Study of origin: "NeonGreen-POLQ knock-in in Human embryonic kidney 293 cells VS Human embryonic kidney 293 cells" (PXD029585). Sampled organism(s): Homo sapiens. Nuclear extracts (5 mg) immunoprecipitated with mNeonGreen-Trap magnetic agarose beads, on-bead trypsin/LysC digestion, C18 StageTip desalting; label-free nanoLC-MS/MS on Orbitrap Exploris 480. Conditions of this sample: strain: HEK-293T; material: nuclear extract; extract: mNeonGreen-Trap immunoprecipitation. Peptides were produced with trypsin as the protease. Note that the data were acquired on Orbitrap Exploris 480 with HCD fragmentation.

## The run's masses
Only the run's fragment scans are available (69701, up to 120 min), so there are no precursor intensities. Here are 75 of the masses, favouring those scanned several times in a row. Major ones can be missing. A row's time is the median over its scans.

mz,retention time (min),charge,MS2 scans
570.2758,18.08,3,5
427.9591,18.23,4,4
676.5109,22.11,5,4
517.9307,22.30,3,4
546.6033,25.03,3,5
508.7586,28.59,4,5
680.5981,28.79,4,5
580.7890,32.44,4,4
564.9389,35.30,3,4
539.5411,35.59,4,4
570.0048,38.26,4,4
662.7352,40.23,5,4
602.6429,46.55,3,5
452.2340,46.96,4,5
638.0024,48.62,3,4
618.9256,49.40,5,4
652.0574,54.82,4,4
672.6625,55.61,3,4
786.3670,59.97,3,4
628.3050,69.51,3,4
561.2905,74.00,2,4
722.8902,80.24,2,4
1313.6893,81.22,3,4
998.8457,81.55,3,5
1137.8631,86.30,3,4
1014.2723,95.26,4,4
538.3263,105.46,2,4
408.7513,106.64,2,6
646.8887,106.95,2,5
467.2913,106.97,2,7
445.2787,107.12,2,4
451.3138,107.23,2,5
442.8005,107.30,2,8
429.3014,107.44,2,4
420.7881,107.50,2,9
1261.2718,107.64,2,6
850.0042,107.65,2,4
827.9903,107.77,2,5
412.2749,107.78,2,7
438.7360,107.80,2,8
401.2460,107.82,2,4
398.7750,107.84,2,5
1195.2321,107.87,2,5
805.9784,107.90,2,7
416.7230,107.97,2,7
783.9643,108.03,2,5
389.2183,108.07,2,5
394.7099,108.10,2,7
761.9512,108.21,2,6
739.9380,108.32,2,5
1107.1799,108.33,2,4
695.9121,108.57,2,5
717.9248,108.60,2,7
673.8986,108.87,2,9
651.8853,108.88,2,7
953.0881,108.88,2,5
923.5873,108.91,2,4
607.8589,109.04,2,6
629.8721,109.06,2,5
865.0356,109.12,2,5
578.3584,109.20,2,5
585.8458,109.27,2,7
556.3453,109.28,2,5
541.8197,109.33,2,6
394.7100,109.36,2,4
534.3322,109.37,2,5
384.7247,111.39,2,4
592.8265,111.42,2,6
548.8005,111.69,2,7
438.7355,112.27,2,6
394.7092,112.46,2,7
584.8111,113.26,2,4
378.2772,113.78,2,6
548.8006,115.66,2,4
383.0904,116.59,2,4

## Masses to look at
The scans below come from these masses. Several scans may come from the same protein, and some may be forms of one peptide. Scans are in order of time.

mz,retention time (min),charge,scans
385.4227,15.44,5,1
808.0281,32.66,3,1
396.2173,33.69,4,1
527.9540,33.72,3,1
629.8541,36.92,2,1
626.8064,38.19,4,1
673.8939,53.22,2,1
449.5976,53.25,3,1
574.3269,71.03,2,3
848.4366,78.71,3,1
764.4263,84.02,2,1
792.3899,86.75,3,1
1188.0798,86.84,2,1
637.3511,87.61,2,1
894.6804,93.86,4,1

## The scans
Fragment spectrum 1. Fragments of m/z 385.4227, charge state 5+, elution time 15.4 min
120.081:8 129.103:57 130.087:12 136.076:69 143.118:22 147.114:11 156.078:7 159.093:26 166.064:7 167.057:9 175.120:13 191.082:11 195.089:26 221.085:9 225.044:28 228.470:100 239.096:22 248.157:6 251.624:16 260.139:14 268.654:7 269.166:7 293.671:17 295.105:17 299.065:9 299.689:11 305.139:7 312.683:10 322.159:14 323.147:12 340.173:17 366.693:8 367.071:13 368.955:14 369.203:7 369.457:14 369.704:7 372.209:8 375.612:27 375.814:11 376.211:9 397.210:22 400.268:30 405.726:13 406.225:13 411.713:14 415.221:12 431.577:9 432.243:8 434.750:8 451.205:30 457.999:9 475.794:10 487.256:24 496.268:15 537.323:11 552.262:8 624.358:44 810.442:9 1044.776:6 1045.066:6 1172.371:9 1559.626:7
First choice: not identified
Several fragments fit a peptide of similar m/z: GHQQLYWSHPRK (4+, m/z 384.95): 147.11: y1, 195.09: b2, 323.15: b3, 400.27: y3, 451.21: b4, 537.32: y4, 624.36: y5, 810.44: y6

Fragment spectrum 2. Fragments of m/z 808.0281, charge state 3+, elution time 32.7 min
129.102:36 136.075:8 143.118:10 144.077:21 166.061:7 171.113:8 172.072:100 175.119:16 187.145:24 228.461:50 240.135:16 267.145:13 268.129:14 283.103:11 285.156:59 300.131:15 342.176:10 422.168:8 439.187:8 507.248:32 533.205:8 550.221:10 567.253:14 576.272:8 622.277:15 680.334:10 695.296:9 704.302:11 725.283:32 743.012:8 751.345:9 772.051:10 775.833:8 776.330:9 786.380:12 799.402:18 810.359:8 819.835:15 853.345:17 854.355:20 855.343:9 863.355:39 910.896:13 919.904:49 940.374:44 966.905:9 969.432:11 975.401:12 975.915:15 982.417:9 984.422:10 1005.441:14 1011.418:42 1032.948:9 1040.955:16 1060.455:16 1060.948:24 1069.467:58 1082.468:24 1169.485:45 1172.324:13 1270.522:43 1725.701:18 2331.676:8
First choice: NGLGNQLSSGSHTSAASQCDSASSR
Reliability: very strong
Could also be: -
Peak identities: 172.07: b2, 285.16: b3, 1069.47: y22++, 919.90: y19++, 1169.49: y12, 940.37: y9, 1270.52: y13, 1011.42: y10, 863.36: y18++, 725.28: y7, 507.25: y5, 1060.95: y22-NH3++, 1082.47: y11, 144.08: a2, 854.36: y18-H2O++, 1725.70: y18, 853.35: y8, 175.12: y1, 1040.96: y21++, 1060.46: y22-H2O++, 300.13: GNQ internal, 622.28: y6, 819.84: y17++, 268.13: b3-NH3, 567.25: b6-NH3, 267.15: b3-H2O, 910.90: y19-H2O++, 975.40: y20-NH3++, 704.30: y14++, 342.18: b4, 680.33: b7-NH3, 143.12: GL-CO internal, 695.30: y14-H2O++, 776.33: y16++, 439.19: b5-NH3, 171.11: GL internal

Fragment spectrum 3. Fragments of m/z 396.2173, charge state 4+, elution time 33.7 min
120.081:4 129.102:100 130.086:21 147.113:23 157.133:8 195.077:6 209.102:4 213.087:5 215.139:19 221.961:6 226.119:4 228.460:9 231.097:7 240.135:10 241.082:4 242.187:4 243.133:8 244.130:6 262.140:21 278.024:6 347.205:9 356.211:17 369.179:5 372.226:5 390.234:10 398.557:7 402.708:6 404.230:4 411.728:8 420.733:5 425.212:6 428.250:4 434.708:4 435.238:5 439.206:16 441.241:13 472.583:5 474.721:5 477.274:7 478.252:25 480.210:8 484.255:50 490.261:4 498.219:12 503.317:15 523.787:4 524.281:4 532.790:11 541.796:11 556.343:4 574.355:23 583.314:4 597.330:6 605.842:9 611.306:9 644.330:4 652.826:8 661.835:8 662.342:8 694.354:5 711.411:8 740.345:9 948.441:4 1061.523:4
First choice: IEEKEIEHALKDK
Reliability: very strong
Could also be: -
Peak identities: 129.10: y1-H2O, 574.36: y5, 147.11: y1, 262.14: y2, 130.09: y1-NH3, 215.14: a2, 356.21: y6++, 503.32: y4, 532.79: y9-H2O++, 541.80: y9++, 390.23: y3, 347.21: y6-H2O++, 605.84: y10++, 611.31: b5-H2O, 711.41: y6, 243.13: b2, 411.73: y7-H2O++, 477.27: y8++, 244.13: y2-H2O, 597.33: y10-NH3++, 372.23: y3-H2O, 420.73: y7++, 428.25: ALKD internal, 490.26: y12+++, 404.23: y10+++, 556.34: y5-H2O, 1061.52: b9-H2O

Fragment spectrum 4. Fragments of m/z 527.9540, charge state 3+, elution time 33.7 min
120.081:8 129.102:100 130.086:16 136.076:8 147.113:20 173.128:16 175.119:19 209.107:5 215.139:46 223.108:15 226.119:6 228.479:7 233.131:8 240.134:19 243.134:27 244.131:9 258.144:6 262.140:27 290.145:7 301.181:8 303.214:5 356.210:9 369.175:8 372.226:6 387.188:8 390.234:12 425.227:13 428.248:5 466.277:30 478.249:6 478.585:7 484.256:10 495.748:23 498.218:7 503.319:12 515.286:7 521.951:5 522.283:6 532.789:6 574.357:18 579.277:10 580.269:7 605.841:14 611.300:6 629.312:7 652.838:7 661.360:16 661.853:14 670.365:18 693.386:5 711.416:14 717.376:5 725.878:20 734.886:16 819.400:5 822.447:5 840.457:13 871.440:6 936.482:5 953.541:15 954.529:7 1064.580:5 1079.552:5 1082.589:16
The same neutral mass as scan 3, in a different charge state and at about the same time. Recurring here: scan 3's y1, y2, y3, y4, y5, y6, y6++ and y10++.
First choice: IEEKEIEHALKDK
Reliability: very strong
Could also be: -
Peak identities: 129.10: y1-H2O, 215.14: a2, 243.13: b2, 262.14: y2, 495.75: b8-H2O++, 147.11: y1, 725.88: y12-H2O++, 240.13: EK-H2O internal, 574.36: y5, 670.37: y11++, 130.09: y1-NH3, 661.36: y11-H2O++, 1082.59: y9, 734.89: y12++, 953.54: y8, 711.42: y6, 661.85: y11-NH3++, 605.84: y10++, 840.46: y7, 390.23: y3, 503.32: y4, 356.21: y6++, 244.13: y2-H2O, 369.18: EEK-H2O internal, 387.19: EEK internal, 629.31: b5, 258.14: EK internal, 522.28: prec-NH3+++, 372.23: y3-H2O, 611.30: b5-H2O, 532.79: y9-H2O++, 871.44: b7, 822.45: y7-H2O, 1064.58: y9-H2O, 428.25: ALKD internal, 521.95: prec-H2O+++

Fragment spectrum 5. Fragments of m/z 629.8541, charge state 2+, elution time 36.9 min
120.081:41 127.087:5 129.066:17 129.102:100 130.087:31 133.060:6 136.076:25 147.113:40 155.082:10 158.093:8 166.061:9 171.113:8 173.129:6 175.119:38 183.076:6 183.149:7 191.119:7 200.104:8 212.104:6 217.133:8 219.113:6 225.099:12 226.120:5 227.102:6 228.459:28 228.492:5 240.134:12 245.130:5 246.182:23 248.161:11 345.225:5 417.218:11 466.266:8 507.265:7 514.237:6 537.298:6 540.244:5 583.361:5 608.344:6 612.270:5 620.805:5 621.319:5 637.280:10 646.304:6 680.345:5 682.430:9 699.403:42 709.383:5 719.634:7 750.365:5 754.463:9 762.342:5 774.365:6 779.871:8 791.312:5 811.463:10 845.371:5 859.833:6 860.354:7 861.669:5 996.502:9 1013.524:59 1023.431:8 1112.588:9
First choice: RAIEIVESDVK
Reliability: very strong
Could also be: -
Peak identities: 129.10: y1-H2O, 1013.52: b9, 147.11: y1, 130.09: y1-NH3, 246.18: y2, 811.46: b7, 1112.59: b10, 996.50: b9-NH3, 682.43: b6, 507.27: b9++, 583.36: b5

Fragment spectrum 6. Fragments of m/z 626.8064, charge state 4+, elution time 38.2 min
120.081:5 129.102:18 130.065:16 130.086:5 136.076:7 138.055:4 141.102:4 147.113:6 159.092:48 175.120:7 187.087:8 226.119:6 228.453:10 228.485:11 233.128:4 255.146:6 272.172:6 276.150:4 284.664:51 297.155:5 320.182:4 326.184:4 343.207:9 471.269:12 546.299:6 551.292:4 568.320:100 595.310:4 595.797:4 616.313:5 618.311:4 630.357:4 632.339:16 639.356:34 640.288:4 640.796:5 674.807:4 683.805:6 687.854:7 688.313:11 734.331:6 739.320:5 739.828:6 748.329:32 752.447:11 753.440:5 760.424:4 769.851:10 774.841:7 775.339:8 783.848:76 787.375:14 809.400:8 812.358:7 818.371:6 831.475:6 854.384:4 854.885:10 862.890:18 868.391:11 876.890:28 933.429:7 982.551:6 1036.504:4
First choice: GSQSSHQRPGEQSEAWLAPQAPR
Reliability: very strong
Could also be: -
Peak identities: 568.32: y5, 783.85: b15++, 284.66: y5++, 159.09: imm. W, 639.36: y6, 748.33: b14++, 876.89: b16++, 787.38: y21+++, 471.27: y4, 752.45: y7, 868.39: b8, 343.21: y3, 775.34: b15-NH3++, 933.43: b17++, 175.12: y1, 774.84: b15-H2O++, 272.17: y2, 226.12: PQ internal, 255.15: y2-NH3, 683.81: b13++, 739.83: b14-NH3++, 739.32: b14-H2O++, 297.16: APQ internal, 551.29: y5-NH3, 320.18: y6++, 640.29: b12++, 276.15: y5-NH3++, 674.81: b13-H2O++, 326.18: y3-NH3

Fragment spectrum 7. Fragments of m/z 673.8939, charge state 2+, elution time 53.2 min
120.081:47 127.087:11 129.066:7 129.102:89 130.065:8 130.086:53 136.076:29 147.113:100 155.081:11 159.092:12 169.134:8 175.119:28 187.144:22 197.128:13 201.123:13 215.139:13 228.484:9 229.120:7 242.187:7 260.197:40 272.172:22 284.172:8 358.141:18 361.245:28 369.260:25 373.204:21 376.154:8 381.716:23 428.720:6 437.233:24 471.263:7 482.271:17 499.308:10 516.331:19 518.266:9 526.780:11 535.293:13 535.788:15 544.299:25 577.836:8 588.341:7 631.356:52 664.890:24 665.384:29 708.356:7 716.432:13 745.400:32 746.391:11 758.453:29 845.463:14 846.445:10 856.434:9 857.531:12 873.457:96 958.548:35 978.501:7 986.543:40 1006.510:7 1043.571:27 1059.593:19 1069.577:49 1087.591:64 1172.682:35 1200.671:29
First choice: RLVFDNQLTIK
Reliability: very strong
Could also be: -
Peak identities: 147.11: y1, 873.46: b7, 129.10: y1-H2O, 1087.59: b9, 130.09: y1-NH3, 631.36: b5, 1069.58: b9-H2O, 120.08: imm. F, 986.54: b8, 260.20: y2, 1172.68: a10, 958.55: a8, 745.40: b6, 665.38: prec-NH3++, 1200.67: b10, 361.25: y3, 544.30: b9++, 369.26: b3, 437.23: b7++, 664.89: prec-H2O++, 187.14: LT-CO internal, 373.20: b6++, 1059.59: y9-H2O, 516.33: b4, 535.79: b9-NH3++, 845.46: a7, 535.29: b9-H2O++, 215.14: LT internal, 197.13: LT-H2O internal, 716.43: y6, 499.31: b4-NH3, 856.43: b7-NH3, 242.19: y2-H2O, 428.72: b7-NH3++

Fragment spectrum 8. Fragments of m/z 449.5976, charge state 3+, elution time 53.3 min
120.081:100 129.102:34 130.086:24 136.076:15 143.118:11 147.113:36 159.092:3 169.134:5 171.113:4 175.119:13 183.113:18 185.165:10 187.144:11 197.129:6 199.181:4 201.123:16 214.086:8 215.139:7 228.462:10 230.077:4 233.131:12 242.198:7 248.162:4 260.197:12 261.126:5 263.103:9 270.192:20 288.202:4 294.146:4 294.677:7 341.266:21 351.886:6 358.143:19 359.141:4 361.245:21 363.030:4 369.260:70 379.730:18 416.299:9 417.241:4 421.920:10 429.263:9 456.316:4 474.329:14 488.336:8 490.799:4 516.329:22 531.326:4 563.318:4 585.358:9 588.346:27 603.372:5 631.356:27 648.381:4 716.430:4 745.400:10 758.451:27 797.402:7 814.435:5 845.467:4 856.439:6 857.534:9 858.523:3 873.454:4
Same neutral mass as scan 7, at another charge and at about the same time. The peaks in common include scan 7's b4, b5, b6, b7, y1, y2, y3 and y6.
First choice: RLVFDNQLTIK
Reliability: very strong
Could also be: -
Peak identities: 120.08: imm. F, 369.26: b3, 147.11: y1, 129.10: y1-H2O, 631.36: b5, 130.09: y1-NH3, 516.33: b4, 341.27: a3, 361.25: y3, 270.19: b2, 474.33: y4, 260.20: y2, 187.14: LT-CO internal, 745.40: b6, 263.10: FD internal, 585.36: y5-NH3, 488.34: a4, 215.14: LT internal, 242.20: a2, 856.44: b7-NH3, 197.13: LT-H2O internal, 814.44: y7-NH3, 873.45: b7, 230.08: DN internal, 845.47: a7, 716.43: y6, 456.32: y4-H2O

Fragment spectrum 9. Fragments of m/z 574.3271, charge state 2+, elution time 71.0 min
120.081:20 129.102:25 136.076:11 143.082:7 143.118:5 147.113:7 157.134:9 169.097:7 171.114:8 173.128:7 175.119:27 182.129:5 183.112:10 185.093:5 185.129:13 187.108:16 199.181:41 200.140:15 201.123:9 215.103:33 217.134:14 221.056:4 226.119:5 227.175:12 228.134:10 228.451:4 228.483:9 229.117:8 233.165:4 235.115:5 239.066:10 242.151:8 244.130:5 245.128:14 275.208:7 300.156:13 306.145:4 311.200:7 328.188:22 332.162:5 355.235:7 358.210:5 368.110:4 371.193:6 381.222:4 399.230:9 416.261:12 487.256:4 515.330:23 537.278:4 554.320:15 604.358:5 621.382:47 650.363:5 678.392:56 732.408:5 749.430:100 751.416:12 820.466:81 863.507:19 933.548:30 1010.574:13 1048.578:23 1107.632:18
First choice: AKGAAVEINFK
Reliability: strong
Could also be: -
Peak identities: 749.43: y6, 820.47: y7, 129.10: y1-H2O, 120.08: imm. F, 200.14: b2, 300.16: AVE internal, 183.11: b2-NH3, 399.23: b5, 242.15: AAV internal, 147.11: y1, 371.19: AAVE internal, 182.13: b2-H2O, 650.36: y5, 732.41: y6-NH3, 381.22: b5-H2O

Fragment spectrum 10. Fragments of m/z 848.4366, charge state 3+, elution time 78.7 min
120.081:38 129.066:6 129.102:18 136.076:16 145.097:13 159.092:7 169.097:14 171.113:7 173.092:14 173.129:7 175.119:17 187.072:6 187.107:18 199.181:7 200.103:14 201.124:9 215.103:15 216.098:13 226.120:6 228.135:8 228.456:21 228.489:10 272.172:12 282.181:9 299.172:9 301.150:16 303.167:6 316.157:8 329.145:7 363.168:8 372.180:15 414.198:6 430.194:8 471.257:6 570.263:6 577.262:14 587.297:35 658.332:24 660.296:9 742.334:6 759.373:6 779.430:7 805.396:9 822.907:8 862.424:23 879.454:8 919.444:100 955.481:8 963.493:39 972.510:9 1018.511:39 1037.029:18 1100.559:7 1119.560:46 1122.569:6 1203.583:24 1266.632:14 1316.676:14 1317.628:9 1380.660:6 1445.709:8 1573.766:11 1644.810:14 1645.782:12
First choice: TAQAVFPAIAQEICQEEVSRPAGK
Reliability: very strong
Could also be: -
Peak identities: 963.49: y18++, 120.08: imm. F, 1203.58: y11, 129.10: y1-H2O, 187.11: y2-NH3, 1037.03: y19++, 301.15: b3, 1316.68: y12, 1644.81: y15, 173.09: b2, 145.10: a2, 1573.77: y14, 282.18: PAI internal, 972.51: y9, 299.17: QAV internal, 1445.71: y13, 879.45: y16++, 955.48: y9-NH3, 822.91: y15++, 329.15: AQE internal, 471.26: b5, 226.12: PAG internal

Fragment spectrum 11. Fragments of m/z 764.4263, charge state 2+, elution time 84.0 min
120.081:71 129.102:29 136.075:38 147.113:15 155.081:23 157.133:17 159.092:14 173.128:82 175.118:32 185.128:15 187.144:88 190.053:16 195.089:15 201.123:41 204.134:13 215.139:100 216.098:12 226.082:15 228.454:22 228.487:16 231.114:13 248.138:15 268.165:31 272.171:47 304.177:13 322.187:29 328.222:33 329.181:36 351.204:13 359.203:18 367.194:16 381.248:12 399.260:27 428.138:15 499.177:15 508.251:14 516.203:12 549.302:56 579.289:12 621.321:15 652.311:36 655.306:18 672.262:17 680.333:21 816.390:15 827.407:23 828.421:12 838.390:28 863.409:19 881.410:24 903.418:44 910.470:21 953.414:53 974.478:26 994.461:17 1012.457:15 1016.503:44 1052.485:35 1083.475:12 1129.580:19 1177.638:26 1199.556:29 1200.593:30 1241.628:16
First choice: TLLAILSSSQFYGK
Reliability: very strong
Could also be: -
Peak identities: 215.14: b2, 187.14: a2, 120.08: imm. F, 903.42: y8, 1016.50: y9, 136.08: imm. Y, 328.22: b3, 129.10: y1-H2O, 399.26: b4, 1129.58: y10, 367.19: y3, 147.11: y1, 816.39: y7, 204.13: y2, 381.25: b4-H2O
Probable second peptide in the scan: SIQFVDWCPTGFK (2+, m/z 764.37): 201.12: b2, 329.18: b3, 351.20: y3, 549.30: y5, 652.31: y6, 838.39: y7, 953.41: y8, 1052.49: y9, 1199.56: y10

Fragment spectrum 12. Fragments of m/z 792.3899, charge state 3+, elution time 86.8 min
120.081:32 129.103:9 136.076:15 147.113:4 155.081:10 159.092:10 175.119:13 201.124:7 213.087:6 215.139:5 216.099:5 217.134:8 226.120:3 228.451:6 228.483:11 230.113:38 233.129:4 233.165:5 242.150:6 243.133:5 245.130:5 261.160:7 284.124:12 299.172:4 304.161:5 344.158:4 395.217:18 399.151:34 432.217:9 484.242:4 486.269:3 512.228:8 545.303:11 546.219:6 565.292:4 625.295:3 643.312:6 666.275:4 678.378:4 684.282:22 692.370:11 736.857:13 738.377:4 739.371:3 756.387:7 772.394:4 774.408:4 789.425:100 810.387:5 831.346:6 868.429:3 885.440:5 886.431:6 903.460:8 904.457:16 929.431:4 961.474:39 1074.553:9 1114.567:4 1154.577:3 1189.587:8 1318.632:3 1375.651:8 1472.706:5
First choice: LESQQGLFPGEDLGDPFLQER
Reliability: very strong
Could also be: -
Peak identities: 789.43: y6, 961.47: y8, 399.15: PGED internal, 120.08: imm. F, 395.22: y6++, 904.46: y7, 175.12: y1, 736.86: y13++, 284.12: PGE internal, 545.30: y4, 692.37: y5, 155.08: PG internal, 1074.55: y9, 432.22: y3, 217.13: FP-CO internal, 903.46: b8, 1189.59: y10, 1375.65: y12, 261.16: LF internal, 756.39: b7, 213.09: DP internal, 643.31: b6, 242.15: LQ internal, 886.43: b8-NH3, 810.39: y14++, 243.13: b2, 885.44: b8-H2O, 1472.71: y13, 304.16: y2, 215.14: a2, 233.17: LF-CO internal, 245.13: FP internal, 216.10: SQ internal, 772.39: y6-NH3, 738.38: b7-H2O, 299.17: QGL internal, 344.16: SQQ internal, 486.27: PFLQ internal, 625.30: b6-H2O, 739.37: b7-NH3, 1318.63: y11

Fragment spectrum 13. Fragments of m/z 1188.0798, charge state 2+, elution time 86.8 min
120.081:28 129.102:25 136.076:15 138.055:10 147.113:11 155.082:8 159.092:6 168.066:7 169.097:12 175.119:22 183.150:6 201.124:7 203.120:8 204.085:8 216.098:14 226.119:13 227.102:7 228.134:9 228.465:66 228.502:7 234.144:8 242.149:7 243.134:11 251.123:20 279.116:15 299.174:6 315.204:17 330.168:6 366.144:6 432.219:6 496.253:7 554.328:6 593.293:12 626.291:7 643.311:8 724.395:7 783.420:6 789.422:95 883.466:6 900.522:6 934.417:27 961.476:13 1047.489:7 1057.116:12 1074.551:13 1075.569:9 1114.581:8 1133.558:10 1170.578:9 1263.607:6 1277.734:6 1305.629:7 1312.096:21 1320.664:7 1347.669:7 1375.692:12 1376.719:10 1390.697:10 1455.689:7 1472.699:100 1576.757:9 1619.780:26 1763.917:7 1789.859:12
Same neutral mass as scan 12, at another charge and at about the same time. Recurring here: scan 12's b2, b6, y1, y3, y6, y8, y9 and y13.
First choice: LESQQGLFPGEDLGDPFLQER
Reliability: very strong
Could also be: -
Peak identities: 1472.70: y13, 789.42: y6, 120.08: imm. F, 1619.78: y14, 175.12: y1, 1074.55: y9, 961.48: y8, 1789.86: y16, 243.13: b2, 643.31: b6, 1455.69: y13-NH3, 299.17: QGL internal, 432.22: y3, 330.17: b3

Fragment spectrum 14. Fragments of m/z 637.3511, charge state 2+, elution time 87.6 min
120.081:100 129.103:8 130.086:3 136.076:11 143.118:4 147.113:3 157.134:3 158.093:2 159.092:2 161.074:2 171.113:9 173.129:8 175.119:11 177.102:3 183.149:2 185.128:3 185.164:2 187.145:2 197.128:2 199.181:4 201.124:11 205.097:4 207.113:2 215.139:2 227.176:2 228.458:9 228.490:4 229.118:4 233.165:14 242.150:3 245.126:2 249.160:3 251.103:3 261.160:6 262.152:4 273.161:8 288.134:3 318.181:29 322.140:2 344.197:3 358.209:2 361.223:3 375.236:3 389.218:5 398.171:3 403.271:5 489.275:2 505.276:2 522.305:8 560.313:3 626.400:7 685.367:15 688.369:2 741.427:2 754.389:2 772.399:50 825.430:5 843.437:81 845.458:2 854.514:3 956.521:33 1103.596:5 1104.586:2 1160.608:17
First choice: LGFLASYFLSR
Reliability: very strong
Could also be: -
Peak identities: 120.08: imm. F, 843.44: y7, 772.40: y6, 956.52: y8, 318.18: b3, 1160.61: y10, 685.37: y5, 233.17: FL-CO internal, 136.08: imm. Y, 201.12: LS internal, 175.12: y1, 171.11: b2, 173.13: LS-CO internal, 522.31: y4, 261.16: FL internal, 1103.60: y9, 389.22: GFLA internal, 825.43: y7-H2O, 262.15: y2, 205.10: GF internal, 143.12: a2, 375.24: y3, 185.13: LA internal, 157.13: LA-CO internal, 177.10: GF-CO internal, 251.10: SY internal, 398.17: SYF internal, 158.09: y1-NH3, 358.21: y3-NH3, 754.39: y6-H2O, 505.28: y4-NH3, 245.13: y2-NH3, 322.14: ASY internal

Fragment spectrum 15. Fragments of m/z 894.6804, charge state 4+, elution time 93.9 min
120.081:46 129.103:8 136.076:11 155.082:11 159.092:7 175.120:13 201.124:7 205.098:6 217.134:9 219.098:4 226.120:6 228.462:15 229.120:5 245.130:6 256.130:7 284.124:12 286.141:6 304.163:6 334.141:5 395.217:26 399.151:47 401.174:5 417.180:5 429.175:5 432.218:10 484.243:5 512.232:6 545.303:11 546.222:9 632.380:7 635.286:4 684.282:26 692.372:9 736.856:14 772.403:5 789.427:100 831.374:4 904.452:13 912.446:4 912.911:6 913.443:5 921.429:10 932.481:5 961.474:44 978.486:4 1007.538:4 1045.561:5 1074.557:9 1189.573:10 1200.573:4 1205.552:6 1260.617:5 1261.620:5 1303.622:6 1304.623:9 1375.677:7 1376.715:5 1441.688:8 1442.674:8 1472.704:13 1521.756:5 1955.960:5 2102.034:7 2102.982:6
First choice: FGETFAFENRLESQQGLFPGEDLGDPFLQER at M+2
Reliability: very strong
Could also be: -
Peak identities: 789.43: y6, 399.15: PGED internal, 120.08: imm. F, 961.47: y8, 395.22: y6++, 736.86: y13++, 1472.70: y13, 904.45: y7, 175.12: y1, 284.12: PGE internal, 545.30: y4, 155.08: PG internal, 921.43: b16++, 432.22: y3, 1189.57: y10, 692.37: y5, 217.13: FP-CO internal, 1074.56: y9, 1441.69: b12, 201.12: DL-CO internal, 2102.03: b18, 286.14: DLG internal, 912.91: b16-NH3++, 512.23: PGEDL internal, 205.10: b2, 245.13: FP internal, 304.16: y2, 772.40: y6-NH3, 334.14: b3, 417.18: b4-H2O, 229.12: DL internal, 635.29: b6-H2O

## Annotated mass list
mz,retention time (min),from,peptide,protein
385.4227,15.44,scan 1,no label,-
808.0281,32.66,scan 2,NGLGNQLSSGSHTSAASQCDSASSR,CDKAL1
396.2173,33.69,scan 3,IEEKEIEHALKDK,CDC6
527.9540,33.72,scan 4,IEEKEIEHALKDK,CDC6
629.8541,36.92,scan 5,RAIEIVESDVK,CDC6
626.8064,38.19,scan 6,GSQSSHQRPGEQSEAWLAPQAPR,ZSCAN32
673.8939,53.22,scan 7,RLVFDNQLTIK,CDC6
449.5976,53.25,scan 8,RLVFDNQLTIK,CDC6
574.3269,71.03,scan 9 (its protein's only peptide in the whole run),AKGAAVEINFK,UGT2A3 (rests on one peptide)
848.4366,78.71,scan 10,TAQAVFPAIAQEICQEEVSRPAGK,CDC6
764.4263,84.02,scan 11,TLLAILSSSQFYGK,ZSCAN32
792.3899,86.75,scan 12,LESQQGLFPGEDLGDPFLQER,ZNF70
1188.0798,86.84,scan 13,LESQQGLFPGEDLGDPFLQER,ZNF70
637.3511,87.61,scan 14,LGFLASYFLSR,SREBF2
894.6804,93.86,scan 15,FGETFAFENRLESQQGLFPGEDLGDPFLQER at M+2,ZNF70

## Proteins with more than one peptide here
- Scans 3, 4, 5, 7, 8 and 10: 4 peptides of Cell division control protein 6 homolog (CDC6, Q99741). These scans cover residues 95-105, 238-261, 396-406 and 536-548 of its 560 residues.
- Scans 6 and 11: 2 peptides of Zinc finger and SCAN domain-containing protein 32 (ZSCAN32, Q9NX65). These scans cover residues 164-186 and 263-276 of its 697 residues.
- Scans 12, 13 and 15: 2 peptides of Zinc finger protein 70 (ZNF70, Q9UC06). These scans cover residues 9-39 of its 446 residues.